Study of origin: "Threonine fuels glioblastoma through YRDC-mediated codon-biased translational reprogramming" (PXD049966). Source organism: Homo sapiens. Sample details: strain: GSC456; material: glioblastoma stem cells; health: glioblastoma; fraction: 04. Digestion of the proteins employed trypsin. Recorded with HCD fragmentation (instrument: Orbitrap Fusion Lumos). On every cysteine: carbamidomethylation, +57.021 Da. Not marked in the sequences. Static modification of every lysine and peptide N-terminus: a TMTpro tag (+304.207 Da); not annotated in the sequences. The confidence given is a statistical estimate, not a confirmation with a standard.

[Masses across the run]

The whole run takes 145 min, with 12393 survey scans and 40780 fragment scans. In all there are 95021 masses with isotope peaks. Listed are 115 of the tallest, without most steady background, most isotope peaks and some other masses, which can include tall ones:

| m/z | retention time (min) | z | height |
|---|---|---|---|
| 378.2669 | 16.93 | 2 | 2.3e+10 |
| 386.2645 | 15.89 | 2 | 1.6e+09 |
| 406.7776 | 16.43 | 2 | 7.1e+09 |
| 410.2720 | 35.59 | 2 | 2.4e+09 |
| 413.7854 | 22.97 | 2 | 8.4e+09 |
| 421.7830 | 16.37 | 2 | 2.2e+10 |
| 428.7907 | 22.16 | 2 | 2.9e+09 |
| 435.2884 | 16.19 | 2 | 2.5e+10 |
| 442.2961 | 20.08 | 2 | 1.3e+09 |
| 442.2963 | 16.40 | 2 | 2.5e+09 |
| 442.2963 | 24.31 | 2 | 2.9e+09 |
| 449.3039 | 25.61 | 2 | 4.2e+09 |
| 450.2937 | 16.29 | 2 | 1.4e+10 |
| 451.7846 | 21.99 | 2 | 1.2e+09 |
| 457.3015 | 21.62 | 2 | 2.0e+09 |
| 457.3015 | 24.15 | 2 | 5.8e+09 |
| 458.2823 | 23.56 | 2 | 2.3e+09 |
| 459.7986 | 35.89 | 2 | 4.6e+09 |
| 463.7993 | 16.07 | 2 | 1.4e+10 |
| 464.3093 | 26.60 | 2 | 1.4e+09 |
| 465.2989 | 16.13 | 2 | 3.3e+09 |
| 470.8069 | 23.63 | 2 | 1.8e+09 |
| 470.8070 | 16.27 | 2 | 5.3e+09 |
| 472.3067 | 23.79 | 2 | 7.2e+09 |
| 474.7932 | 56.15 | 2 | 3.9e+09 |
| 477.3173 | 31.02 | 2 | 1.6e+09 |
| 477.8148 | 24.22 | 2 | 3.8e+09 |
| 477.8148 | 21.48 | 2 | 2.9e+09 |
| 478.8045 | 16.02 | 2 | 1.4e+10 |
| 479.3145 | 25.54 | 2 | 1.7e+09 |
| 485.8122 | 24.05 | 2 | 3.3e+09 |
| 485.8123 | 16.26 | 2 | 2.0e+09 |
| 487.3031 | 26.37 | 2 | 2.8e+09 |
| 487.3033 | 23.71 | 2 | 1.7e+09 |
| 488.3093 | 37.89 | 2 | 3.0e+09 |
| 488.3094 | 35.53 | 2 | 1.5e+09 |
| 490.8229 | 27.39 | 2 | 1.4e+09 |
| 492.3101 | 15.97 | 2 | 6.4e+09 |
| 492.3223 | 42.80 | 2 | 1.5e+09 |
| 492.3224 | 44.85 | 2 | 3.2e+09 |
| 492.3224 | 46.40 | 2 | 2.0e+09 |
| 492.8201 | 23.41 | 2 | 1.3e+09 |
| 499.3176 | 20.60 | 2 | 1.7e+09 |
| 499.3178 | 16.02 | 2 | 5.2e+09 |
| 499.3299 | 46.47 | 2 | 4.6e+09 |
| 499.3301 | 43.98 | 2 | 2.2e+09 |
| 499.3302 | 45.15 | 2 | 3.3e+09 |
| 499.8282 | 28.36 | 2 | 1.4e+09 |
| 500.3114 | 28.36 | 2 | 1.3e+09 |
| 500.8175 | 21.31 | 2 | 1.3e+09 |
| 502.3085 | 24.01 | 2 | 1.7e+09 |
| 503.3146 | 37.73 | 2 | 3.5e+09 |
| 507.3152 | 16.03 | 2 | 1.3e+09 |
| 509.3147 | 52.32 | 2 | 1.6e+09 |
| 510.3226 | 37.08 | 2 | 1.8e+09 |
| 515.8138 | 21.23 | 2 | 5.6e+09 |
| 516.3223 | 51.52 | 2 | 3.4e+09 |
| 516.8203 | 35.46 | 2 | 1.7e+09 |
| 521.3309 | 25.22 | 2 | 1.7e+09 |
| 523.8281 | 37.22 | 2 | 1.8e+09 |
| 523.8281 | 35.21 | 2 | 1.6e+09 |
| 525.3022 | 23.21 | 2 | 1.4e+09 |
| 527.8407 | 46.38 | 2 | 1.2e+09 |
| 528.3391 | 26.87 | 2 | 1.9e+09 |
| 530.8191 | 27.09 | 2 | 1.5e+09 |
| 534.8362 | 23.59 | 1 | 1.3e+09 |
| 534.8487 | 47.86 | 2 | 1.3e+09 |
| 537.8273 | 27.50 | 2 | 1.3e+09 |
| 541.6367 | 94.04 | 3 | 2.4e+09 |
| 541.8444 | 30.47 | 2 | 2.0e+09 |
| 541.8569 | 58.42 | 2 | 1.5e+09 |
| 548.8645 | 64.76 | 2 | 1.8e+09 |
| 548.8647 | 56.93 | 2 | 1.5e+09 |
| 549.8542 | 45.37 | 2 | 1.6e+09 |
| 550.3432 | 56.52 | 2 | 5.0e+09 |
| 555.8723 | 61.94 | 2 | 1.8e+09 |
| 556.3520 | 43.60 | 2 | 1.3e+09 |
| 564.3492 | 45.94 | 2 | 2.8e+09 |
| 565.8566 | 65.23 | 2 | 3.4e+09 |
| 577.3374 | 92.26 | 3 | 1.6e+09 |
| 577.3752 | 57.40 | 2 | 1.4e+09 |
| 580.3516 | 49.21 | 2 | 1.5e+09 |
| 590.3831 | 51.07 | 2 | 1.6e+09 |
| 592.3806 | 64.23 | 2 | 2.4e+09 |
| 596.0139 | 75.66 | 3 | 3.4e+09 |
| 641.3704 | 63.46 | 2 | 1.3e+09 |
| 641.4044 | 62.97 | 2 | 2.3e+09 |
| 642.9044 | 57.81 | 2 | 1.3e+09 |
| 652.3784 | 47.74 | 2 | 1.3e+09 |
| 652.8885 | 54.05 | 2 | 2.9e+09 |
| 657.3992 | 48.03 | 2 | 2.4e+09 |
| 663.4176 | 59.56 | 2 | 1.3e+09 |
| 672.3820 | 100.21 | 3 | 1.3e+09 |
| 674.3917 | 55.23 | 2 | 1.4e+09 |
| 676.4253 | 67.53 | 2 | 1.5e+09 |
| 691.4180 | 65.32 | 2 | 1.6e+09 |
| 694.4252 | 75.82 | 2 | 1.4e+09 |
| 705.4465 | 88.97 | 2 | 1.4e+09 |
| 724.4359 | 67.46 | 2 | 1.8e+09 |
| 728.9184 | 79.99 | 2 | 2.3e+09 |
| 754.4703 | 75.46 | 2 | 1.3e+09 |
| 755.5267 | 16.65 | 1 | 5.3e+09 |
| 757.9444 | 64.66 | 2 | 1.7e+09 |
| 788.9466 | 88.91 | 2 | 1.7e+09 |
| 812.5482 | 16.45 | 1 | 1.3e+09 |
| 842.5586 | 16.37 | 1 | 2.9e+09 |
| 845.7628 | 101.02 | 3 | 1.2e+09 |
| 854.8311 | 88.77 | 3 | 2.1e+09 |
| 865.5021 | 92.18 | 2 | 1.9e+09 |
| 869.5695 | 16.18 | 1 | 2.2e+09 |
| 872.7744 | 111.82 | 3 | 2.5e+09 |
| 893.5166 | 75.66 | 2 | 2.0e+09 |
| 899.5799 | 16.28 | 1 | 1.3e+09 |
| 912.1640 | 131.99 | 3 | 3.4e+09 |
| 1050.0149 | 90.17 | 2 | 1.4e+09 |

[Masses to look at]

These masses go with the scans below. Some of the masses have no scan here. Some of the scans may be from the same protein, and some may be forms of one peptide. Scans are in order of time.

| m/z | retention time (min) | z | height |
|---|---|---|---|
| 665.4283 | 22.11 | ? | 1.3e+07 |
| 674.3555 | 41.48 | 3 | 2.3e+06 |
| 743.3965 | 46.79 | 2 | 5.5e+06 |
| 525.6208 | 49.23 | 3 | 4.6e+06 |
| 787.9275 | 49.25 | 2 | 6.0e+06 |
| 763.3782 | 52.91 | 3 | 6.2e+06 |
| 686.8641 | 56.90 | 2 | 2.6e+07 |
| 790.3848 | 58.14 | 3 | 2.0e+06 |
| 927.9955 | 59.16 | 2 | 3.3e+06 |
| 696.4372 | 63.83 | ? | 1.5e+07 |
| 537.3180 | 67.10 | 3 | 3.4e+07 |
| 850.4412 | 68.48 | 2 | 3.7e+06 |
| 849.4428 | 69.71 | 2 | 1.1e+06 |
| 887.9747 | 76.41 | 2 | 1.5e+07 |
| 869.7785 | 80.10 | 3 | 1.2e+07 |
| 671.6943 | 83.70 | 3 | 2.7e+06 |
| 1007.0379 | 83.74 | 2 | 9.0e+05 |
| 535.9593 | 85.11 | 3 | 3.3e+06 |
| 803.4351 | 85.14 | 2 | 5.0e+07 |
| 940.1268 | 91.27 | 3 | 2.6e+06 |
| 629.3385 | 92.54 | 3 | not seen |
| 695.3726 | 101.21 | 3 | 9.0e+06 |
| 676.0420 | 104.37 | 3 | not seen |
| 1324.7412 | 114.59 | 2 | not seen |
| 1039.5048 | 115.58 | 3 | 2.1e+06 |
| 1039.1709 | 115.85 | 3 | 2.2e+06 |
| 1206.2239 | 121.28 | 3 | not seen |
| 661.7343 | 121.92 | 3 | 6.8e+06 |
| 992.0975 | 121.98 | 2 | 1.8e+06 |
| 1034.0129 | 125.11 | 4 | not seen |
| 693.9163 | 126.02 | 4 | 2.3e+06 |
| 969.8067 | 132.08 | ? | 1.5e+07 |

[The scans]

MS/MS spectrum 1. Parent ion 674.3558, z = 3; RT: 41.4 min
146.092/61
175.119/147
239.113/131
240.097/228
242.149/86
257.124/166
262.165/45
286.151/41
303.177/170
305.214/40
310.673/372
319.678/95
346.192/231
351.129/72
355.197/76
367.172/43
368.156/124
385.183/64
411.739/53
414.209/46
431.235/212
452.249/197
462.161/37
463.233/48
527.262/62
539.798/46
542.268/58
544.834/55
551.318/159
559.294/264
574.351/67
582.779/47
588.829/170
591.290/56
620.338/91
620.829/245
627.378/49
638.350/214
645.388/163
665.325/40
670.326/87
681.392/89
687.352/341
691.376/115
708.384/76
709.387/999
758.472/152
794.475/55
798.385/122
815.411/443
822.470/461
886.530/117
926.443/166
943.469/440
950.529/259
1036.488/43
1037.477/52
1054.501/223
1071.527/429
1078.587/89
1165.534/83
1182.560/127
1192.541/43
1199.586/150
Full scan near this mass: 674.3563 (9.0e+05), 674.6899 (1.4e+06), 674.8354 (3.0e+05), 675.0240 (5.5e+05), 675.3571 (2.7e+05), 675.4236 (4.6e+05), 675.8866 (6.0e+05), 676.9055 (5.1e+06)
Ions assigned:
y1 +R: 175.119
y2 +Q: 303.177
y3 +Q: 431.235
y4 +Q: 559.294
y5 +Q: 687.352
y6 +Q: 815.411
y7 +Q: 943.469
y8 +Q: 1071.527
y9 +Q: 1199.586
b1 +M(ox): 452.249
b2 +V: 551.318
b3 +S: 638.350
b4 +A: 709.387
b5 +L: 822.470
b6 +Q: 950.529
b7 +Q: 1078.587
y2-NH3: 286.151
y3-NH3: 414.209
y4-NH3: 542.268
y5-NH3: 670.326
y6-NH3: 798.385
y7-NH3: 926.443
y8-NH3: 1054.501
y9-NH3: 1182.560
b3-CH4SO: 574.351
b3-H2O: 620.338
b4-CH4SO: 645.388
b4-H2O: 691.376
b5-CH4SO: 758.472
b6-CH4SO: 886.530
a4: 681.392
a5: 794.475
internal-LQ: 242.149
internal-QQ: 257.124
internal-QQQ: 385.183
cleaved tag: 305.214
Suggested sequence: M(ox)VSALQQQQQQQQR
Confidence: 99%
Source protein: Trinucleotide repeat-containing gene 6B protein (TNRC6B, Q9UPQ9)

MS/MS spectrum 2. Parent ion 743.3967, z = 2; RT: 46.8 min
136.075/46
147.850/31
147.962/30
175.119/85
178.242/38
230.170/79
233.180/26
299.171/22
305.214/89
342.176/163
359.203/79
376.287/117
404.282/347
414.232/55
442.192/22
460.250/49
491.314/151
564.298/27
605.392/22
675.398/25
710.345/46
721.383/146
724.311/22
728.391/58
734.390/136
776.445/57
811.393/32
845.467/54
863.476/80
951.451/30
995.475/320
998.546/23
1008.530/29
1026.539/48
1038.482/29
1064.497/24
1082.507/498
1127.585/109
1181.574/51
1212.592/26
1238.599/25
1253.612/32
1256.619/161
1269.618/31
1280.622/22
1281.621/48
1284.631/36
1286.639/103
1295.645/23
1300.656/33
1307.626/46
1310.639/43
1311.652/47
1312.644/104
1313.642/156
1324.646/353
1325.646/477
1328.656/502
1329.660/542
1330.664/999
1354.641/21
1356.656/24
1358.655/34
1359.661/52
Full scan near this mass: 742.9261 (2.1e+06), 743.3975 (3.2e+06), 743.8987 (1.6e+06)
Ions assigned:
y1 +R: 175.119
y3 +PS: 359.203
y4 +T: 460.250
y6 +SY: 710.345
y7 +T: 811.393
y9 +PS: 995.475
y10 +S: 1082.507
b1 +V: 404.282
b2 +S: 491.314
b4 +PS: 675.398
b5 +T: 776.445
b6 +S: 863.476
b7 +Y: 1026.539
b8 +T: 1127.585
y3-NH3: 342.176
y10-H2O: 1064.497
b6-H2O: 845.467
b7-H2O: 1008.530
a1: 376.287
a7: 998.546
parent-H2O²⁺: 734.390
imm(Y): 136.075
cleaved tag: 305.214
Suggested sequence: VSPSTSYTPSR
Confidence: 99%
Source protein: Mini-chromosome maintenance complex-binding protein (MCMBP, Q9BTE3)

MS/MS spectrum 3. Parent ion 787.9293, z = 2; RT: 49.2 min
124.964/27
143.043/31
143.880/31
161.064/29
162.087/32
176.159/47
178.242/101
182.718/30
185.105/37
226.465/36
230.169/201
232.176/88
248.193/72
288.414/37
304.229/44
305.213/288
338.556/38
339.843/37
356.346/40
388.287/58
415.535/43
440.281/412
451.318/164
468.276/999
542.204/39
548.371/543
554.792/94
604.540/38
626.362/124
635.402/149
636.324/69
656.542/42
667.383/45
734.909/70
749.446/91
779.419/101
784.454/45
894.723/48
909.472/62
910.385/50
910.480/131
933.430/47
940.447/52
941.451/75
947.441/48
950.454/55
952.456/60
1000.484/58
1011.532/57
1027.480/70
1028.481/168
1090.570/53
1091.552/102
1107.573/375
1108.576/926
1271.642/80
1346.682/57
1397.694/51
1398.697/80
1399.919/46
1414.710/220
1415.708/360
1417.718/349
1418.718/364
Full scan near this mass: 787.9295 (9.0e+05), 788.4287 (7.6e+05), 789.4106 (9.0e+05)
Ions assigned:
y1 +K: 451.318
y2 +P: 548.371
y3 +S: 635.402
y4 +N: 749.446
y5 +C: 909.472
y7 +PT: 1107.573
b1 +Y: 468.276
b5: 940.447
b6 +S: 1027.480
a1: 440.281
parent-NH3²⁺: 779.419
cleaved tag: 305.213
Suggested sequence: YPTCNSPK
Confidence: 99%
Source protein: Receptor-type tyrosine-protein phosphatase zeta (PTPRZ1, P23471)

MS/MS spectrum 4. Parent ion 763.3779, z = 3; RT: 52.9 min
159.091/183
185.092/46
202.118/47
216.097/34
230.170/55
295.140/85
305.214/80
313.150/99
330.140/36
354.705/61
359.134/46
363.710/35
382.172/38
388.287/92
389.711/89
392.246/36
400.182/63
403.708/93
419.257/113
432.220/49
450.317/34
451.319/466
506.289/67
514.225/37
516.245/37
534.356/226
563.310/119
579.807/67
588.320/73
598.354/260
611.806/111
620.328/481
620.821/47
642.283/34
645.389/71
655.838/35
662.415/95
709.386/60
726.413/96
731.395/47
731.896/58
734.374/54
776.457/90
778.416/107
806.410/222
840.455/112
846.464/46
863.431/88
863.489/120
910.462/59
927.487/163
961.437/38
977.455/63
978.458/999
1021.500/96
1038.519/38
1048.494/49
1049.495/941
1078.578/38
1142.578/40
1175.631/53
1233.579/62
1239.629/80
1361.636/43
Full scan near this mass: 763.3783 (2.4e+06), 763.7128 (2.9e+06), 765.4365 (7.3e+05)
Ions assigned:
y1 +K: 451.319
y2 +M(ox): 598.354
y3 +Q: 726.413
y3²⁺: 363.710
y4 +N: 840.455
y5 +S: 927.487
y7 +SQ: 1142.578
y8 +P: 1239.629
y9²⁺ +A: 655.838
b1 +N: 419.257
b2 +S: 506.289
b3 +G: 563.310
b4 +G: 620.328
b5 +W: 806.410
b6 +G: 863.431
b7 +D: 978.458
b8 +A: 1049.495
b10 +PS: 1233.579
b11 +Q: 1361.636
y2-CH4SO: 534.356
y3-CH4SO: 662.415
y3-NH3: 709.386
y4-CH4SO: 776.457
y5-CH4SO: 863.489
y5-NH3: 910.462
y6-NH3: 1038.519
y7-CH4SO: 1078.578
y8-CH4SO: 1175.631
y8-NH3²⁺: 611.806
b7-NH3: 961.437
a5: 778.416
a8: 1021.500
internal-PS: 185.092
internal-SQ: 216.097
internal-PSQ-H2O: 295.140
internal-PSQ: 313.150
internal-QSN: 330.140
internal-WGD: 359.134
internal-PSQS: 400.182
internal-PSQSN: 514.225
internal-PSQSNQ: 642.283
imm(W): 159.091
cleaved tag: 305.214
Suggested sequence: NSGGWGDAPSQSNQM(ox)K
Confidence: 99%
Source protein: Trinucleotide repeat-containing gene 6B protein (TNRC6B, Q9UPQ9)

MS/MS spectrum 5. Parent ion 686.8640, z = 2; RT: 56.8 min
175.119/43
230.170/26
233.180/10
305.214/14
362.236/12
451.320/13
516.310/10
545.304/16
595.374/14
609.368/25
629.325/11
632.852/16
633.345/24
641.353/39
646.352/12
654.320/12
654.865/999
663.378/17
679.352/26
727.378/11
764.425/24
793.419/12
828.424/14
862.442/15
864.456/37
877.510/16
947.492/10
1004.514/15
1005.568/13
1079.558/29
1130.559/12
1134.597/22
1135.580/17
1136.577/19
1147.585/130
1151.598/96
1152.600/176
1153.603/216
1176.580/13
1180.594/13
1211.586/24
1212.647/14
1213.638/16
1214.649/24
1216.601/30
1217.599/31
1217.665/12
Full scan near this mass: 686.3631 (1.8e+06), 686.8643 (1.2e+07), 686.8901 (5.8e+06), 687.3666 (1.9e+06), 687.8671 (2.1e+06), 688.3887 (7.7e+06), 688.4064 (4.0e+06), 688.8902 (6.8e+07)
Ions assigned:
y1 +R: 175.119
y4 +LQE: 545.304
y5 +T: 646.352
y6 +F: 793.419
y7 +A: 864.456
b1 +G: 362.236
b4 +M(ox)AF: 727.378
b5 +T: 828.424
y5-NH3: 629.325
y8-CH4SO: 947.492
b3-CH4SO: 516.310
b4-CH4SO: 663.378
b5-CH4SO: 764.425
b6-CH4SO: 877.510
b7-CH4SO: 1005.568
b8-H2O: 1180.594
parent-CH4SO²⁺: 654.865
cleaved tag: 305.214
Suggested sequence: GM(ox)AFTLQER
Confidence: 90%
Source protein: NAD-dependent malic enzyme, mitochondrial (ME2, P23368)

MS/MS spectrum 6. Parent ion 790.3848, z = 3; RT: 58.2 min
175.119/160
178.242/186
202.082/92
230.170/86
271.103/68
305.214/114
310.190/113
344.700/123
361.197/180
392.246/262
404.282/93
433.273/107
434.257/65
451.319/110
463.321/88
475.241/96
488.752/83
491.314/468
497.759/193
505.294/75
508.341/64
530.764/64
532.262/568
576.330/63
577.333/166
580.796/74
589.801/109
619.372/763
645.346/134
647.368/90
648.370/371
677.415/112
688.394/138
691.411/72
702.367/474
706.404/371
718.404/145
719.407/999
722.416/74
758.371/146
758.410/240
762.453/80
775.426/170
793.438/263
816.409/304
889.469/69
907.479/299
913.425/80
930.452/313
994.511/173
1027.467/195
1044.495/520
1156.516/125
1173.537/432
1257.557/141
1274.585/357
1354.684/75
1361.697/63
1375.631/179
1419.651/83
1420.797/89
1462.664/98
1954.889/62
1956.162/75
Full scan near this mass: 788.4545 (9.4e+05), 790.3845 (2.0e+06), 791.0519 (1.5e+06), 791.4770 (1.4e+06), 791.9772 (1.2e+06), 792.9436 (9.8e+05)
Ions assigned:
y1 +R: 175.119
y2 +W: 361.197
y3 +N: 475.241
y4 +G: 532.262
y5 +L: 645.346
y6 +G: 702.367
y7 +N: 816.409
y8 +N: 930.452
y9 +N: 1044.495
y10 +E: 1173.537
y11 +T: 1274.585
y12 +T: 1375.631
y13 +S: 1462.664
b1 +S: 392.246
b2 +V: 491.314
b3 +Q: 619.372
b4 +S: 706.404
b5 +S: 793.438
b6 +N: 907.479
b7 +S: 994.511
y8-NH3: 913.425
y9-NH3: 1027.467
y10-NH3: 1156.516
y11-NH3: 1257.557
b4-H2O: 688.394
b5-H2O: 775.426
b6-H2O: 889.469
a2: 463.321
internal-SN: 202.082
cleaved tag: 305.214
Suggested sequence: SVQSSNSTTENNNGLGNWR
Confidence: 99%
Source protein: Trinucleotide repeat-containing gene 6B protein (TNRC6B, Q9UPQ9)

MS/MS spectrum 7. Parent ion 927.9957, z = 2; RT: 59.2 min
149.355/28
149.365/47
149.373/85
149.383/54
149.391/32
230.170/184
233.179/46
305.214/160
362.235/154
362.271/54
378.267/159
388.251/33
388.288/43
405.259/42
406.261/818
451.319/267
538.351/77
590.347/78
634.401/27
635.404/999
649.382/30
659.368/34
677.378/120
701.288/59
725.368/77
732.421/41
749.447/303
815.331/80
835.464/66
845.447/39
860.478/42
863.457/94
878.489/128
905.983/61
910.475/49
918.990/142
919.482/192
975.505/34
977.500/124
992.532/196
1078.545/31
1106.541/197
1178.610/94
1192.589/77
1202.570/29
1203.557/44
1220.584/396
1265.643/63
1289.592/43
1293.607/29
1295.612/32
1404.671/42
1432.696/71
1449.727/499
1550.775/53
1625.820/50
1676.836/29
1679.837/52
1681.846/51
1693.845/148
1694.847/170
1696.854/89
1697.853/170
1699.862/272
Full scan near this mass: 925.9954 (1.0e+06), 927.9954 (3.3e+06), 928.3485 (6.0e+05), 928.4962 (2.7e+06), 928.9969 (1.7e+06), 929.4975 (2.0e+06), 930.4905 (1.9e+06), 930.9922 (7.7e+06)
Ions assigned:
y1 +K: 451.319
y2 +S: 538.351
y3 +P: 635.404
y4 +N: 749.447
y5 +E: 878.489
y6 +N: 992.532
y7 +W: 1178.610
y8 +S: 1265.643
y10 +PS: 1449.727
y10²⁺: 725.368
b1 +T: 406.261
b3 +PS: 590.347
b4 +S: 677.378
b5 +W: 863.457
b6 +N: 977.500
b7 +E: 1106.541
b8 +N: 1220.584
b10 +PS: 1404.671
y4-NH3: 732.421
y5-H2O: 860.478
y6-NH3: 975.505
y10-NH3: 1432.696
b4-H2O: 659.368
b5-H2O: 845.447
b8-H2O: 1202.570
b8-NH3: 1203.557
a1: 378.267
a4: 649.382
a5: 835.464
a7: 1078.545
a8: 1192.589
parent-H2O²⁺: 918.990
parent-NH3²⁺: 919.482
internal-PSSWNE: 701.288
cleaved tag: 305.214
Suggested sequence: TPSSWNENPSK
Confidence: 99%
Source protein: Trinucleotide repeat-containing gene 6B protein (TNRC6B, Q9UPQ9)

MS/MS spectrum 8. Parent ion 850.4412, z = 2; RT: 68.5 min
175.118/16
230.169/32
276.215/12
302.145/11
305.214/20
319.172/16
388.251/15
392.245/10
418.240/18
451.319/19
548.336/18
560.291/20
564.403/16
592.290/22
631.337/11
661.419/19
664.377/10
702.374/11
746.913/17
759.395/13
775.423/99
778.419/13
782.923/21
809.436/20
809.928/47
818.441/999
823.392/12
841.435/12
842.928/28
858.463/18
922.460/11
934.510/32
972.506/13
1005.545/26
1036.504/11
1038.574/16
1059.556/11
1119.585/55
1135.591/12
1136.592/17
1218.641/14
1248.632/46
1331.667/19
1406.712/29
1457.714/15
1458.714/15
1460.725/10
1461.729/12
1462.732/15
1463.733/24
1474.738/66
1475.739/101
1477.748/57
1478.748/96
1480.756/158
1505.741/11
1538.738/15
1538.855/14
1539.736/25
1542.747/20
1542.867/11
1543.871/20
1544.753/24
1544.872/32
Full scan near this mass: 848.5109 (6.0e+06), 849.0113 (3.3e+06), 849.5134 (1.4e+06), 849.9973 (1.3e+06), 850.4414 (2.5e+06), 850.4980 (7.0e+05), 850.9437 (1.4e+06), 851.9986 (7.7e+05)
Ions assigned:
y1 +R: 175.118
y3 +SG: 319.172
y4 +V: 418.240
y6 +FV: 664.377
y7 +N: 778.419
y9 +GV: 934.510
y10 +A: 1005.545
y11 +N: 1119.585
y12 +E: 1248.632
b5: 823.392
b6 +V: 922.460
b7 +N: 1036.504
y3-NH3: 302.145
b3-CH4SO: 631.337
b4-CH4SO: 702.374
b5-CH4SO: 759.395
b6-CH4SO: 858.463
b7-CH4SO: 972.506
b9-CH4SO: 1218.641
parent-CH4SO²⁺: 818.441
parent-H2O²⁺: 841.435
cleaved tag: 305.214
Suggested sequence: M(ox)ENAGVNFVVSGR
Confidence: 90%
Source protein: Trinucleotide repeat-containing gene 6B protein (TNRC6B, Q9UPQ9)
Another precursor seems to contribute: SGVISGGASDLK (2+, m/z 850.00): y1 451.319, b3 548.336, y2 564.403, b4 661.419, y8 1038.574, b10 1135.591

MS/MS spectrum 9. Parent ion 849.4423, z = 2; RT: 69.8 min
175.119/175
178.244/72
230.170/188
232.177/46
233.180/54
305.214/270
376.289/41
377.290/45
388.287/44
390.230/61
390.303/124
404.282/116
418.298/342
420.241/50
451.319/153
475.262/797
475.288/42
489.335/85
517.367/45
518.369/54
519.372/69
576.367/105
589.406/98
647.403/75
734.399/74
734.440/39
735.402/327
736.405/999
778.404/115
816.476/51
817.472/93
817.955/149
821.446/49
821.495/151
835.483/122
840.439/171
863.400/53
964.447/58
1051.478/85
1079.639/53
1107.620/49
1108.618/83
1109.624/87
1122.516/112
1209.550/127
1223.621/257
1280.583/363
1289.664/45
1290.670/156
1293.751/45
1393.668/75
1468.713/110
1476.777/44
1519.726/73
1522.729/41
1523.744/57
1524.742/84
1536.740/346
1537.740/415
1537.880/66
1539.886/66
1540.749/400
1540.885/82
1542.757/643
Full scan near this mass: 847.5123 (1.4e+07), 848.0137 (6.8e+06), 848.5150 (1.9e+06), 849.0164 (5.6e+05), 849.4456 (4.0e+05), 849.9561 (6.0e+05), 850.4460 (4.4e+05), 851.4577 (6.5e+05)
Ions assigned:
y1 +R: 175.119
y5: 475.262
y8 +WSD: 863.400
y9 +T: 964.447
y10 +S: 1051.478
y11 +A: 1122.516
y12 +S: 1209.550
y13 +A: 1280.583
b1 +L: 418.298
b2 +A: 489.335
b3 +S: 576.367
b4 +A: 647.403
b5 +S: 734.440
b6 +T: 835.483
b9 +WSD: 1223.621
b6-H2O: 817.472
a1: 390.303
parent-H2O²⁺: 840.439
cleaved tag: 305.214
Suggested sequence: LASASTWSDGGSVR
Confidence: 99%
Source protein: Trinucleotide repeat-containing gene 6B protein (TNRC6B, Q9UPQ9)

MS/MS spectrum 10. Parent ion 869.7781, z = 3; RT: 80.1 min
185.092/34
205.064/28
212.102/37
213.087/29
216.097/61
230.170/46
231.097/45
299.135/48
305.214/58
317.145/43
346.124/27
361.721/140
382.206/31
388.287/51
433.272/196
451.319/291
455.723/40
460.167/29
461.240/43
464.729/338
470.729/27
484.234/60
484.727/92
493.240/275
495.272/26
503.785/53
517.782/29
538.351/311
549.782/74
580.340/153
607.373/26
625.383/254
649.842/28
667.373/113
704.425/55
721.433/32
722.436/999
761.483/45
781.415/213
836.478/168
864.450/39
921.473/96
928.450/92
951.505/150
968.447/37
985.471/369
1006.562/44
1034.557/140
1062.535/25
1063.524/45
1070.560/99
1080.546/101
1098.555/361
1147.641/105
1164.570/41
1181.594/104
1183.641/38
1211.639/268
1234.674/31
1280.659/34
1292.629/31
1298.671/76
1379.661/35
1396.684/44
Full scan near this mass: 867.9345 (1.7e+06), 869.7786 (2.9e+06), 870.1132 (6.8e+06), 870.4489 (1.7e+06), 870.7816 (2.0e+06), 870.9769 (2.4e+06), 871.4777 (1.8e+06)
Ions assigned:
y1 +K: 451.319
y2 +S: 538.351
y3 +S: 625.383
y4 +P: 722.436
y4²⁺: 361.721
y5 +N: 836.478
y6 +D: 951.505
y7 +E: 1080.546
y8 +T: 1181.594
y10 +SQ: 1396.684
b1 +Q: 433.272
b2 +F: 580.340
b3 +S: 667.373
b4 +N: 781.415
b5 +M(ox): 928.450
b6 +G: 985.471
b7 +L: 1098.555
b8 +L: 1211.639
b9 +S: 1298.671
y3-H2O: 607.373
y4-H2O: 704.425
y7-H2O: 1062.535
y7-NH3: 1063.524
y8-NH3: 1164.570
y9-NH3: 1292.629
y10-NH3: 1379.661
b5-CH4SO: 864.450
b6-CH4SO: 921.473
b6-NH3: 968.447
b7-CH4SO: 1034.557
b8-CH4SO: 1147.641
b9-CH4SO: 1234.674
b9-H2O: 1280.659
a7: 1070.560
a8: 1183.641
internal-PS: 185.092
internal-M(ox)G: 205.064
internal-NP: 212.102
internal-TE-H2O: 213.087
internal-SQ: 216.097
internal-TE: 231.097
internal-NPS: 299.135
internal-SQT: 317.145
internal-TED: 346.124
internal-TEDN: 460.167
cleaved tag: 305.214
Suggested sequence: QFSNM(ox)GLLSQTEDNPSSK
Confidence: 99%
Source protein: Trinucleotide repeat-containing gene 6B protein (TNRC6B, Q9UPQ9)

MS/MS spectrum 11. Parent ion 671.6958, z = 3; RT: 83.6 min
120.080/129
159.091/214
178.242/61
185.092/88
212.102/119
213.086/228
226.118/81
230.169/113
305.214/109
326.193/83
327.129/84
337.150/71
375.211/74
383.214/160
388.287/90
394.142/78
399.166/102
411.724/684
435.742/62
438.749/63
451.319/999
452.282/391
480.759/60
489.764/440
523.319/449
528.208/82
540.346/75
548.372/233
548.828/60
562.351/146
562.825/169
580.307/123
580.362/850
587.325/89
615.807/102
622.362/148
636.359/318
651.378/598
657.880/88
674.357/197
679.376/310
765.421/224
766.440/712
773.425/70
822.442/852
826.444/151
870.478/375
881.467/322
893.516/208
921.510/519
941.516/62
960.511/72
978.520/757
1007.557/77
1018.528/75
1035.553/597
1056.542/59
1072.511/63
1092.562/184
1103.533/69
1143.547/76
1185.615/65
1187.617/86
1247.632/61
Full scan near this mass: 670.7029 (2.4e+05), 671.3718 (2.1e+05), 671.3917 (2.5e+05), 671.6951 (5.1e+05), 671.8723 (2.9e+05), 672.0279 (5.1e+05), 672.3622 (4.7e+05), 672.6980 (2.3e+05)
Ions assigned:
y1 +K: 451.319
y2 +E: 580.362
y3 +W: 766.440
y4 +D: 881.467
y5 +P: 978.520
y5²⁺: 489.764
y6 +N: 1092.562
b1 +F: 452.282
b2 +A: 523.319
b3 +Q: 651.378
b4 +N: 765.421
b5 +G: 822.442
b6 +V: 921.510
b7 +N: 1035.553
b9 +PD: 1247.632
y2-H2O: 562.351
y3-NH3²⁺: 375.211
y5-H2O: 960.511
y5-H2O²⁺: 480.759
b7-NH3: 1018.528
a6: 893.516
a7: 1007.557
internal-PD-CO: 185.092
internal-NP: 212.102
internal-PD: 213.086
internal-NPD: 327.129
internal-PDW: 399.166
internal-PDWE: 528.208
imm(F): 120.080
imm(W): 159.091
cleaved tag: 305.214
Suggested sequence: FAQNGVNPDWEK
Confidence: 99%
Source protein: Mini-chromosome maintenance complex-binding protein (MCMBP, Q9BTE3)

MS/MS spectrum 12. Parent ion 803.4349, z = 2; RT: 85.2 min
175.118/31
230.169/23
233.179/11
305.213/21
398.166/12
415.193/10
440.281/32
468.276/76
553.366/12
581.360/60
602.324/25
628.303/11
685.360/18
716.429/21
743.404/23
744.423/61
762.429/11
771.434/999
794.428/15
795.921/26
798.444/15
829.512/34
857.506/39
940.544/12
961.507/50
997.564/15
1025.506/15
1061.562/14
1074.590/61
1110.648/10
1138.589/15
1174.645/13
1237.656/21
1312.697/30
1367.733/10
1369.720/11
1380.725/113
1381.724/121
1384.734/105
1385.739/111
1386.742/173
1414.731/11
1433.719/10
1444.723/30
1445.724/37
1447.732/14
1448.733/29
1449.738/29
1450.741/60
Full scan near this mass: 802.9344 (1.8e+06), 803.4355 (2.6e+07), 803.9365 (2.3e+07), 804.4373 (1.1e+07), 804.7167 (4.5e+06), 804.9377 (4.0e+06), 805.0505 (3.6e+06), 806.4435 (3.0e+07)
Ions assigned:
y1 +R: 175.118
y5: 602.324
y8 +YIM(ox): 1025.506
y9 +I: 1138.589
b1 +Y: 468.276
b2 +I: 581.360
b3 +Y: 744.423
b4 +I: 857.506
b6 +M(ox)G: 1061.562
b7 +I: 1174.645
y3-NH3: 415.193
y6-CH4SO: 685.360
y7-CH4SO: 798.444
y8-CH4SO: 961.507
y9-CH4SO: 1074.590
b5-CH4SO: 940.544
b6-CH4SO: 997.564
b7-CH4SO: 1110.648
b9-NH3: 1414.731
a1: 440.281
a2: 553.366
a3: 716.429
a4: 829.512
parent-CH4SO²⁺: 771.434
parent-H2O²⁺: 794.428
cleaved tag: 305.213
Suggested sequence: YIYIM(ox)GIQER
Confidence: 99%
Source protein: NAD-dependent malic enzyme, mitochondrial (ME2, P23368)

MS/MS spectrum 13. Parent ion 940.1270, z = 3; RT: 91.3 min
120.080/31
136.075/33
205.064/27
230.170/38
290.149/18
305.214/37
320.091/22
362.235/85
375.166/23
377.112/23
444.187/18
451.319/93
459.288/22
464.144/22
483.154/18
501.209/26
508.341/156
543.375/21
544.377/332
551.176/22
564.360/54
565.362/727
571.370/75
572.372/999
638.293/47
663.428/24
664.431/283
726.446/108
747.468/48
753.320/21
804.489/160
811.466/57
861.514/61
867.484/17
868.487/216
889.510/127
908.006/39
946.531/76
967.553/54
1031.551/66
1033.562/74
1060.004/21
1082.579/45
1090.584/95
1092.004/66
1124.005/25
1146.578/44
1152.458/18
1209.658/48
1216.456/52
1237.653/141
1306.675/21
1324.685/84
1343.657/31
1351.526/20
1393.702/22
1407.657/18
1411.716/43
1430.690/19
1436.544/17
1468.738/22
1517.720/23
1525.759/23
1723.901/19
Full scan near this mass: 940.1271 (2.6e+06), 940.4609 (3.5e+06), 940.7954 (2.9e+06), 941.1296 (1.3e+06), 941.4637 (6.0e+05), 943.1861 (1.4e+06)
Ions assigned:
y1 +K: 451.319
y2 +G: 508.341
y3 +G: 565.362
y4 +V: 664.431
y5 +M(ox): 811.466
y6 +G: 868.487
y7 +Y: 1031.551
y8 +D: 1146.578
y11 +GGM(ox): 1407.657
y20²⁺: 1124.005
b1 +G: 362.235
b2 +P: 459.288
b3 +I: 572.372
b5 +PG: 726.446
b6 +Y: 889.510
b7 +G: 946.531
b8 +S: 1033.562
b9 +G: 1090.584
b10 +F: 1237.653
b11 +S: 1324.685
b12 +S: 1411.716
b13 +G: 1468.738
b14 +G: 1525.759
y5-CH4SO: 747.468
y6-CH4SO: 804.489
y7-CH4SO: 967.553
y8-CH4SO: 1082.579
y11-CH4SO: 1343.657
y12-CH4SO: 1430.690
y13-CH4SO: 1517.720
y20-CH4SO²⁺: 1092.004
b11-H2O: 1306.675
b12-H2O: 1393.702
a3: 544.377
a6: 861.514
a10: 1209.658
internal-GM(ox): 205.064
internal-GM(ox)D: 320.091
internal-PGYG: 375.166
internal-GGM(ox)D: 377.112
internal-GM(ox)DY: 483.154
imm(F): 120.080
imm(Y): 136.075
cleaved tag: 305.214
Suggested sequence: GPIPGYGSGFSSGGM(ox)DYGM(ox)VGGK
Confidence: 99%
Source protein: Trinucleotide repeat-containing gene 6B protein (TNRC6B, Q9UPQ9)

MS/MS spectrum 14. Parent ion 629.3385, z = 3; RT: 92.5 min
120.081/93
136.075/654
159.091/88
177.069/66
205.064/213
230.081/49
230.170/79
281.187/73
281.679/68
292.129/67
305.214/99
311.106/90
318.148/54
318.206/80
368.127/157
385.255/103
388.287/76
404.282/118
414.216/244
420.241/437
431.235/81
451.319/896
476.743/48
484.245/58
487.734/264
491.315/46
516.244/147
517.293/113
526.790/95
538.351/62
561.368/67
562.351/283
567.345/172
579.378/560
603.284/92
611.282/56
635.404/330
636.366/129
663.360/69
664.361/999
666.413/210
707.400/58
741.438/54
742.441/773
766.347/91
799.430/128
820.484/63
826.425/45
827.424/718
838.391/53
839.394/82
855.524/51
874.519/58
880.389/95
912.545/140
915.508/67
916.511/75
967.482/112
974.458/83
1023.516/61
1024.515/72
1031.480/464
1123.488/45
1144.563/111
Ions assigned:
y1 +K: 451.319
y2 +Q: 579.378
y3 +Y: 742.441
y4 +L: 855.524
y5 +G: 912.545
b1 +D: 420.241
b2 +P: 517.293
b3 +F: 664.361
b4 +Y: 827.424
b5 +M(ox): 974.458
b6 +G: 1031.480
b7 +L: 1144.563
y2-H2O: 561.368
y2-NH3: 562.351
y2-NH3²⁺: 281.679
b6-CH4SO: 967.482
a3: 636.366
a4: 799.430
internal-M(ox)G-CO: 177.069
internal-M(ox)G: 205.064
internal-YQ: 292.129
internal-YM(ox): 311.106
internal-M(ox)GL: 318.148
internal-YM(ox)G: 368.127
imm(F): 120.081
imm(Y): 136.075
cleaved tag: 305.214
Suggested sequence: DPFYM(ox)GLYQK
Confidence: 99%
Source protein: NAD-dependent malic enzyme, mitochondrial (ME2, P23368)

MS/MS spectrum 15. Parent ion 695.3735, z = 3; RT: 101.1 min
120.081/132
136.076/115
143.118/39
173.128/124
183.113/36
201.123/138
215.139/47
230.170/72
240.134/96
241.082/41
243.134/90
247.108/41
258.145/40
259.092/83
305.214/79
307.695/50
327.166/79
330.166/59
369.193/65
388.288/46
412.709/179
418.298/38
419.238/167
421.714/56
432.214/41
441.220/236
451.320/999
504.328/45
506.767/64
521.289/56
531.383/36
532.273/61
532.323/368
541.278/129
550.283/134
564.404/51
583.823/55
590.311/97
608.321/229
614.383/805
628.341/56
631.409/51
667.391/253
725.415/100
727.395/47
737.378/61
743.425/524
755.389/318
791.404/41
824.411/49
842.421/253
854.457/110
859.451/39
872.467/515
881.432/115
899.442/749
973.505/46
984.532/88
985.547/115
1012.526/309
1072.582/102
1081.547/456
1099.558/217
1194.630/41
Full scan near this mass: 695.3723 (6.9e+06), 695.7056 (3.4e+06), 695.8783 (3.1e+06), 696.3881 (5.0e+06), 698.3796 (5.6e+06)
Ions assigned:
y1 +K: 451.320
y2 +Y: 614.383
y2²⁺: 307.695
y3 +E: 743.425
y4 +E: 872.467
y5 +L: 985.547
y6 +S: 1072.582
b2 +DT: 521.289
b3 +S: 608.321
b4 +F: 755.389
b5 +S: 842.421
b6 +G: 899.442
b7 +L: 1012.526
b8 +S: 1099.558
y3-H2O: 725.415
y4-H2O: 854.457
b3-H2O: 590.311
b4-H2O: 737.378
b5-H2O: 824.411
b6-H2O: 881.432
b8-H2O: 1081.547
b9-H2O: 1194.630
a4: 727.395
a7: 984.532
internal-LS-CO: 173.128
internal-LS-H2O: 183.113
internal-LS: 201.123
internal-LE-CO: 215.139
internal-SGL-H2O: 240.134
internal-EE-H2O: 241.082
internal-LE: 243.134
internal-SGL: 258.145
internal-EE: 259.092
internal-SLE: 330.166
imm(F): 120.081
imm(Y): 136.076
cleaved tag: 305.214
Suggested sequence: DTSFSGLSLEEYK
Confidence: 99%
Source protein: Ubiquinol-cytochrome c reductase complex assembly factor 2 (UQCC2, Q9BRT2)

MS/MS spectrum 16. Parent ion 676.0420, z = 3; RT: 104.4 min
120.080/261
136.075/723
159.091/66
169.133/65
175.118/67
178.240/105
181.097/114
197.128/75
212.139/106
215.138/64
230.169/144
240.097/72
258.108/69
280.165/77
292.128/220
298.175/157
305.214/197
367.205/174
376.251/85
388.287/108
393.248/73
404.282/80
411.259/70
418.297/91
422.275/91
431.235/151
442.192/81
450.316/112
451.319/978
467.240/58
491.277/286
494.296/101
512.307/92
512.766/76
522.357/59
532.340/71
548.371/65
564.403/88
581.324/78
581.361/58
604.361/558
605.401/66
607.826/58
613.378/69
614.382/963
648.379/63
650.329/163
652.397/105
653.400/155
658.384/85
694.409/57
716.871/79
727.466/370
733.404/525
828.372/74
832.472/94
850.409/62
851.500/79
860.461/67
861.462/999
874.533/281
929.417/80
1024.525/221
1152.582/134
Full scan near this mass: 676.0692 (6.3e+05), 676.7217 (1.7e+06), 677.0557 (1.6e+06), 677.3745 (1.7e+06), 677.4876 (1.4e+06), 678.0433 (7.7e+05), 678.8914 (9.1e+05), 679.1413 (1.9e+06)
Ions assigned:
y1 +K: 451.319
y2 +Y: 614.382
y3 +L: 727.466
y4 +F: 874.533
b1 +A: 376.251
b2 +D: 491.277
b3 +I: 604.361
b4 +E: 733.404
b5 +Q: 861.462
b6 +Y: 1024.525
b7 +Q: 1152.582
internal-EQ-H2O: 240.097
internal-EQ: 258.108
internal-QY: 292.128
imm(F): 120.080
imm(Y): 136.075
cleaved tag: 305.214
Suggested sequence: ADIEQYQFLYK
Confidence: 99%
Source protein: Receptor-type tyrosine-protein phosphatase zeta (PTPRZ1, P23471)

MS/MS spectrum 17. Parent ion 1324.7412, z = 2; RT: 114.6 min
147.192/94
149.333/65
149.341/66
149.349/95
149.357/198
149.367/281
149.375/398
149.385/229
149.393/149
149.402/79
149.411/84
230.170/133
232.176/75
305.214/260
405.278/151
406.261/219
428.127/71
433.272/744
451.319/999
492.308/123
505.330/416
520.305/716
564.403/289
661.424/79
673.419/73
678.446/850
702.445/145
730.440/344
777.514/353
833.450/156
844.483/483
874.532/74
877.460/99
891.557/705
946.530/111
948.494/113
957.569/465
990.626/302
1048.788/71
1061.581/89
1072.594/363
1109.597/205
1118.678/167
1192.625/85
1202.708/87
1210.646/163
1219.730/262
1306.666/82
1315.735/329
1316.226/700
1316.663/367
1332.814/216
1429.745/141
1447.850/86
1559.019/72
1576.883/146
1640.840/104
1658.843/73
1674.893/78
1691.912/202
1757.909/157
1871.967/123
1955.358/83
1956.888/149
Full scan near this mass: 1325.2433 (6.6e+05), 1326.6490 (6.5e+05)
Ions assigned:
y1 +K: 451.319
y2 +L: 564.403
y3 +N: 678.446
y4 +V: 777.514
y5 +N: 891.557
y6 +V: 990.626
y7 +Q: 1118.678
y8 +T: 1219.730
y9 +L: 1332.814
y10 +D: 1447.850
y11 +E: 1576.883
y12 +D: 1691.912
b1 +Q: 433.272
b2 +S: 520.305
b4 +PI: 730.440
b5 +N: 844.483
b6 +I: 957.569
b7 +D: 1072.594
b9 +ED: 1316.663
b10 +L: 1429.745
b12 +TQ: 1658.843
b13 +V: 1757.909
b14 +N: 1871.967
y3-NH3: 661.424
y5-NH3: 874.532
y8-NH3: 1202.708
y12-NH3: 1674.893
b12-H2O: 1640.840
a1: 405.278
a2: 492.308
a4: 702.445
parent-H2O²⁺: 1315.735
parent-NH3²⁺: 1316.226
cleaved tag: 305.214
Suggested sequence: QSPINIDEDLTQVNVNLK
Confidence: 99%
Source protein: Receptor-type tyrosine-protein phosphatase zeta (PTPRZ1, P23471)

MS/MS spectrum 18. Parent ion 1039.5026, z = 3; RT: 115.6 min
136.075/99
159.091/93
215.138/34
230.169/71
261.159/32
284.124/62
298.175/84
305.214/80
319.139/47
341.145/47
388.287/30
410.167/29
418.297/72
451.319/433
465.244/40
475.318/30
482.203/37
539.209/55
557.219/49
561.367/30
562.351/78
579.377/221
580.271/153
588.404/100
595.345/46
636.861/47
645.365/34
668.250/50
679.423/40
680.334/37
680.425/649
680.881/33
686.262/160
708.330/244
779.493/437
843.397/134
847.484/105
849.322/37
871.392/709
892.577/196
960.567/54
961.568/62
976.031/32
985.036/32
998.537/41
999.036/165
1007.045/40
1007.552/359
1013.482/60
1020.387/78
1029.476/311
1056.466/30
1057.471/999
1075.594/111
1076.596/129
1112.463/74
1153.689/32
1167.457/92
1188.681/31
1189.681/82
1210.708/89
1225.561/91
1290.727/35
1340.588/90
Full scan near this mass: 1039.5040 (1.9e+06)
Ions assigned:
y1 +K: 451.319
y2 +Q: 579.377
y3 +T: 680.425
y4 +V: 779.493
y5 +L: 892.577
y7 +NF: 1153.689
y8 +G: 1210.708
b1 +C: 465.244
b2 +D: 580.271
b3 +Q: 708.330
b4 +Y: 871.392
b5 +W: 1057.471
b7 +PA: 1225.561
b8 +D: 1340.588
y2-H2O: 561.367
y2-NH3: 562.351
a3: 680.334
a4: 843.397
a5: 1029.476
internal-FL: 261.159
internal-PAD: 284.124
internal-GNF: 319.139
internal-PADG: 341.145
internal-YGNF: 482.203
internal-PADGSE: 557.219
imm(Y): 136.075
imm(W): 159.091
cleaved tag: 305.214
Suggested sequence: CDQYWPADGSEEYGNFLVTQK isolated at M+1
Confidence: 99%
Source protein: Receptor-type tyrosine-protein phosphatase zeta (PTPRZ1, P23471)

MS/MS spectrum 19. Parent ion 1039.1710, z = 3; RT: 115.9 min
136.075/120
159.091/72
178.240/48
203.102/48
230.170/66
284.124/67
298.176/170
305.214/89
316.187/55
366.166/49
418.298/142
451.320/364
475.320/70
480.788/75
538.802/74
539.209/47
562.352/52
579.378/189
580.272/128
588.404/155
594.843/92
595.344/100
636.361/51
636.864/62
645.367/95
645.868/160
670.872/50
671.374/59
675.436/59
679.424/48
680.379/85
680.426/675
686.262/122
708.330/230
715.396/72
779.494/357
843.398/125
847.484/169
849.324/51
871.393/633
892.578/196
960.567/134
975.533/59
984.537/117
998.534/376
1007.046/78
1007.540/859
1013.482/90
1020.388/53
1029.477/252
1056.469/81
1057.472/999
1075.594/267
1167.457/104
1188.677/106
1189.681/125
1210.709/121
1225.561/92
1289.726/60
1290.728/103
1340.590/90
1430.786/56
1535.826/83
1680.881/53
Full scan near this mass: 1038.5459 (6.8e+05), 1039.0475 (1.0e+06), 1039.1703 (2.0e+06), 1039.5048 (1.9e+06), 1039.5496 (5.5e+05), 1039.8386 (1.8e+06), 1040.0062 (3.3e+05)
Ions assigned:
y1 +K: 451.320
y2 +Q: 579.378
y3 +T: 680.426
y4 +V: 779.494
y5 +L: 892.578
y8 +GNF: 1210.709
b2 +CD: 580.272
b3 +Q: 708.330
b4 +Y: 871.393
b5 +W: 1057.472
b7 +PA: 1225.561
b8 +D: 1340.590
y2-NH3: 562.352
a4: 843.398
a5: 1029.477
internal-PAD: 284.124
imm(Y): 136.075
imm(W): 159.091
cleaved tag: 305.214
Suggested sequence: CDQYWPADGSEEYGNFLVTQK
Confidence: 99%
Source protein: Receptor-type tyrosine-protein phosphatase zeta (PTPRZ1, P23471)

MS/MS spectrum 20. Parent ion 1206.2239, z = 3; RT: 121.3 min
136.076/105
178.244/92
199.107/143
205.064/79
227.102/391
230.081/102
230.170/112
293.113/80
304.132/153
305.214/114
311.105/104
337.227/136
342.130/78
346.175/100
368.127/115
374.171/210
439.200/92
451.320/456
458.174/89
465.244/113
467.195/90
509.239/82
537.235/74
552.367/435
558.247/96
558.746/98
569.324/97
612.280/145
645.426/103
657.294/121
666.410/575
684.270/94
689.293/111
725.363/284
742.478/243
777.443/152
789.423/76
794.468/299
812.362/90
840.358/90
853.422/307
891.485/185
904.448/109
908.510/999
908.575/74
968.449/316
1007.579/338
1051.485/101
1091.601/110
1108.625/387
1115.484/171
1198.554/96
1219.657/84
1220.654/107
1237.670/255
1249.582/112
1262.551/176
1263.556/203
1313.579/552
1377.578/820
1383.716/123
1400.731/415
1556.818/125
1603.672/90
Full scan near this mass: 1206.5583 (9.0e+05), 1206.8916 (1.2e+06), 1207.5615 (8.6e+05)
Ions assigned:
y1 +K: 451.320
y2 +T: 552.367
y3 +N: 666.410
y4 +Q: 794.468
y5 +N: 908.510
y6 +V: 1007.579
y7 +T: 1108.625
y8 +E: 1237.670
y9 +Y: 1400.731
y11 +GV: 1556.818
b1 +C: 465.244
b6: 1115.484
b7 +F: 1262.551
b8 +D: 1377.578
b10 +PE: 1603.672
y4-NH3: 777.443
y5-NH3: 891.485
y7-NH3: 1091.601
y8-H2O: 1219.657
y9-NH3: 1383.716
internal-PE-CO: 199.107
internal-M(ox)G: 205.064
internal-PE: 227.102
internal-YE: 293.113
internal-M(ox)GV: 304.132
internal-YM(ox): 311.105
internal-DPE: 342.130
internal-YM(ox)G: 368.127
internal-PEF: 374.171
internal-FYM(ox): 458.174
internal-YM(ox)GV: 467.195
internal-PEFY: 537.235
internal-PEFYM(ox): 684.270
imm(Y): 136.076
cleaved tag: 305.214
y8-H2O 13C: 1220.654
b7 13C: 1263.556
Suggested sequence: CM(diox)IQDMFDPEFYM(ox)GVYETVNQNTK
Confidence: 60%
Other possibilities: CMIQDM(diox)FDPEFYM(ox)GVYETVNQNTK (prob. 30%)
Same sequence; the site is what is uncertain.
Source protein: Mini-chromosome maintenance complex-binding protein (MCMBP, Q9BTE3)

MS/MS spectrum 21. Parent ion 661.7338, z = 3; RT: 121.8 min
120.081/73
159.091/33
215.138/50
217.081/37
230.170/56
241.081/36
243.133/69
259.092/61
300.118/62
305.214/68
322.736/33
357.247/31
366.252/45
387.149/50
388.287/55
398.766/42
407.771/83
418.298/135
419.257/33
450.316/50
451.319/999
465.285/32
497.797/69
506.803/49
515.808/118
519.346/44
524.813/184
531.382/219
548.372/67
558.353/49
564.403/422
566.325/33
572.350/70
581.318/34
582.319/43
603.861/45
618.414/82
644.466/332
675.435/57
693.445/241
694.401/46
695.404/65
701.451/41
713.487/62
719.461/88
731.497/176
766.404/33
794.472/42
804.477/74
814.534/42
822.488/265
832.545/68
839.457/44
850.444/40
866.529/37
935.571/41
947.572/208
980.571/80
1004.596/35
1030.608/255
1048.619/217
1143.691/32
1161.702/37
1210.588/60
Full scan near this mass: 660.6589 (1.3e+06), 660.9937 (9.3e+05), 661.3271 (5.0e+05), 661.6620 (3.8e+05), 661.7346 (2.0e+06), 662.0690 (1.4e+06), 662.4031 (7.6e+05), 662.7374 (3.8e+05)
Ions assigned:
y1 +K: 451.319
y2 +L: 564.403
y3 +E: 693.445
y4 +E: 822.488
y5 +L: 935.571
b1 +L: 418.298
b2 +I: 531.382
b3 +L: 644.466
b4 +S: 731.497
b5 +T: 832.545
b6 +D: 947.572
b7 +T: 1048.619
b8 +L: 1161.702
y3-H2O: 675.435
y4-H2O: 804.477
b4-H2O: 713.487
b5-H2O: 814.534
b7-H2O: 1030.608
b8-H2O: 1143.691
internal-TL: 215.138
internal-TD: 217.081
internal-EE-H2O: 241.081
internal-LE: 243.133
internal-EE: 259.092
cleaved tag: 305.214
Suggested sequence: LILSTDTLEELK
Confidence: 99%
Source protein: Ubiquinol-cytochrome c reductase complex assembly factor 2 (UQCC2, Q9BRT2)

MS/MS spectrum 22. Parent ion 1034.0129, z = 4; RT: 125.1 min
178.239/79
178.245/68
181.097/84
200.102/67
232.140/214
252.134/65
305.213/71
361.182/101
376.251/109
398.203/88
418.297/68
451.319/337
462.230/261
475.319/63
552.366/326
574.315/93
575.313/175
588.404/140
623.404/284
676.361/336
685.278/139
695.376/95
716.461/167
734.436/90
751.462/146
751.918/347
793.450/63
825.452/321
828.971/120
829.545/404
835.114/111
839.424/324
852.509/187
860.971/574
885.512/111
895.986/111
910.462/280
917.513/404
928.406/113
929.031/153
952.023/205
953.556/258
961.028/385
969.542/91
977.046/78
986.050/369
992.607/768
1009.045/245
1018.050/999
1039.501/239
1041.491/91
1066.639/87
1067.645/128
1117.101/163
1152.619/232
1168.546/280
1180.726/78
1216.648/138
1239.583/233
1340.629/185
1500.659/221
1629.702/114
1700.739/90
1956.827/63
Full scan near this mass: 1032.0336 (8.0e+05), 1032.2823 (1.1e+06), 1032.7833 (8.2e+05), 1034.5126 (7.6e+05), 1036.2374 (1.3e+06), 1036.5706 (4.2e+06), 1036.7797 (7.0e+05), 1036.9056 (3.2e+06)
Ions assigned:
y2 +GR: 232.140
y3 +E: 361.182
y3²⁺: 181.097
y4 +T: 462.230
y5 +L: 575.313
y6 +T: 676.361
y7 +Y: 839.424
y8 +A: 910.462
y9 +E: 1039.501
y10 +E: 1168.546
y11 +A: 1239.583
y12 +T: 1340.629
y13 +C: 1500.659
y14 +E: 1629.702
y15 +A: 1700.739
b1 +A: 376.251
b10²⁺: 695.376
b11²⁺ +I: 751.918
b12²⁺ +F: 825.452
b13²⁺ +A: 860.971
b14²⁺ +L: 917.513
b15²⁺ +S: 961.028
b16²⁺ +N: 1018.050
b18²⁺ +PT: 1117.101
b19²⁺ +A: 1152.619
b20²⁺ +Q: 1216.648
b15-H2O²⁺: 952.023
b16-H2O²⁺: 1009.045
internal-AQ: 200.102
internal-PTAQ: 398.203
cleaved tag: 305.213
Suggested sequence: AM(ox)ASINERPVIFALSNPTAQAECTAEEAYTLTEGR isolated at M+1
Confidence: 98%
Source protein: NAD-dependent malic enzyme, mitochondrial (ME2, P23368)

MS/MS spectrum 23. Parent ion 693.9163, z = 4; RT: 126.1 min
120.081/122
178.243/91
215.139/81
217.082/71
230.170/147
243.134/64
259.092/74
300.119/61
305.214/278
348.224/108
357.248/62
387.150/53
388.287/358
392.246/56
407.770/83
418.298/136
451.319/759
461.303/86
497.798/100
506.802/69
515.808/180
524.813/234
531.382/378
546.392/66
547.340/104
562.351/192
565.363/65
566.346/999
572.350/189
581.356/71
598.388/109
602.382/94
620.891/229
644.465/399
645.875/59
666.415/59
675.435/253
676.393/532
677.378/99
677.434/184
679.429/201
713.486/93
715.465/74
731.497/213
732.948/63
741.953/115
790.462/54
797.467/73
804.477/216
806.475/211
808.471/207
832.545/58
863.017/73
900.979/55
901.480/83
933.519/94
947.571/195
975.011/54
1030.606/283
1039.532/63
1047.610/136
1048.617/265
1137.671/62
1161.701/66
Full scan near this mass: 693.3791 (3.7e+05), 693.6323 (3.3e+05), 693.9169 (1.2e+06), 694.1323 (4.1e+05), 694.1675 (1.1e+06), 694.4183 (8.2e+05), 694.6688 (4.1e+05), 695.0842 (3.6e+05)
Against scan 21, this peptide measures about 789.46 Da heavier. Recurring here: that scan's b2, b3, b4, b5, b6, b7, b8 and y1.
Ions assigned:
y1 +K: 451.319
y2 +D: 566.346
y3 +I: 679.429
y4 +E: 808.471
y5²⁺ +K: 620.891
y6²⁺ +L: 677.434
y7²⁺ +E: 741.953
y8²⁺ +E: 806.475
y9²⁺ +L: 863.017
b1 +L: 418.298
b2 +I: 531.382
b3 +L: 644.465
b4 +S: 731.497
b5 +T: 832.545
b6 +D: 947.571
b7 +T: 1048.617
b8 +L: 1161.701
b13²⁺: 1047.610
y4-H2O: 790.462
y7-H2O²⁺: 732.948
y8-H2O²⁺: 797.467
b4-H2O: 713.486
b7-H2O: 1030.606
internal-TL: 215.139
internal-TD: 217.082
internal-LE: 243.134
internal-EE: 259.092
internal-LK: 546.392
internal-KE: 562.351
internal-ELK: 675.435
internal-EELK: 804.477
cleaved tag: 305.214
Suggested sequence: LILSTDTLEELKEIDK
Confidence: 99%
Source protein: Ubiquinol-cytochrome c reductase complex assembly factor 2 (UQCC2, Q9BRT2)

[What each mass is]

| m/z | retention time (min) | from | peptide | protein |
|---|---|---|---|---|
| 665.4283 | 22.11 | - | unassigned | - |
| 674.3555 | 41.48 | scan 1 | M(ox)VSALQQQQQQQQR | TNRC6B |
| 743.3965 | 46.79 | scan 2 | VSPSTSYTPSR | MCMBP |
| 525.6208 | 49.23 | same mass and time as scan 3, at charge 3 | YPTCNSPK | PTPRZ1 |
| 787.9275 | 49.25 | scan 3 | YPTCNSPK | PTPRZ1 |
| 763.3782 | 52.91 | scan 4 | NSGGWGDAPSQSNQM(ox)K | TNRC6B |
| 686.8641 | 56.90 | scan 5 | GM(ox)AFTLQER | ME2 |
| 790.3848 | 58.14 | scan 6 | SVQSSNSTTENNNGLGNWR | TNRC6B |
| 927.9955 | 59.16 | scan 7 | TPSSWNENPSK | TNRC6B |
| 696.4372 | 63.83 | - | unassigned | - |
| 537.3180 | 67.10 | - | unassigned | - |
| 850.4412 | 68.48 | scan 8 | M(ox)ENAGVNFVVSGR | TNRC6B |
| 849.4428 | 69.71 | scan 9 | LASASTWSDGGSVR | TNRC6B |
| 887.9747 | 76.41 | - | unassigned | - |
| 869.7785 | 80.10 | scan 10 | QFSNM(ox)GLLSQTEDNPSSK | TNRC6B |
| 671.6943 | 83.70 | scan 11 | FAQNGVNPDWEK | MCMBP |
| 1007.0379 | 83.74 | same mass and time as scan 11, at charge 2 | FAQNGVNPDWEK | MCMBP |
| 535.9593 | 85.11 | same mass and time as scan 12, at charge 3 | YIYIM(ox)GIQER | ME2 |
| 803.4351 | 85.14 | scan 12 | YIYIM(ox)GIQER | ME2 |
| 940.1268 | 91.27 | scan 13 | GPIPGYGSGFSSGGM(ox)DYGM(ox)VGGK | TNRC6B |
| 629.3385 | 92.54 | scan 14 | DPFYM(ox)GLYQK | ME2 |
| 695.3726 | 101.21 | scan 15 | DTSFSGLSLEEYK | UQCC2 |
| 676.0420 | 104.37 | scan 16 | ADIEQYQFLYK | PTPRZ1 |
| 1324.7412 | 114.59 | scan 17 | QSPINIDEDLTQVNVNLK | PTPRZ1 |
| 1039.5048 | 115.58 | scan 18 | CDQYWPADGSEEYGNFLVTQK isolated at M+1 | PTPRZ1 |
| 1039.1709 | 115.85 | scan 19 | CDQYWPADGSEEYGNFLVTQK | PTPRZ1 |
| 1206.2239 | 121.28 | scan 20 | CM(diox)IQDMFDPEFYM(ox)GVYETVNQNTK (site uncertain) | MCMBP |
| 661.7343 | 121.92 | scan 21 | LILSTDTLEELK | UQCC2 |
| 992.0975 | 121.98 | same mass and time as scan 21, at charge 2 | LILSTDTLEELK | UQCC2 |
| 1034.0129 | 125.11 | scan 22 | AM(ox)ASINERPVIFALSNPTAQAECTAEEAYTLTEGR isolated at M+1 | ME2 |
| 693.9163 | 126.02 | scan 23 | LILSTDTLEELKEIDK | UQCC2 |
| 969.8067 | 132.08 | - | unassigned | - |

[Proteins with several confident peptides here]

- Scans 1, 4, 6, 7, 8, 9, 10 and 13: 8 peptides of Trinucleotide repeat-containing gene 6B protein (TNRC6B, Q9UPQ9). These scans cover residues 267-285, 350-362, 662-677, 718-728, 1065-1082, 1316-1329, 1366-1388 and 1632-1645 of its 1833 residues.
- Scans 2, 11 and 20: 3 peptides of Mini-chromosome maintenance complex-binding protein (MCMBP, Q9BTE3). These scans cover residues 19-30, 70-93 and 153-163 of its 642 residues.
- Scans 3, 16, 17, 18 and 19: 4 peptides of Receptor-type tyrosine-protein phosphatase zeta (PTPRZ1, P23471). These scans cover residues 53-78, 1837-1857 and 2267-2277 of its 2315 residues.
- Scans 5, 12, 14 and 22: 4 peptides of NAD-dependent malic enzyme, mitochondrial (ME2, P23368). These scans cover residues 37-45, 82-91, 215-224 and 406-440 of its 584 residues.
- Scans 15, 21 and 23: 3 peptides of Ubiquinol-cytochrome c reductase complex assembly factor 2 (UQCC2, Q9BRT2). These scans cover residues 77-105 of its 126 residues.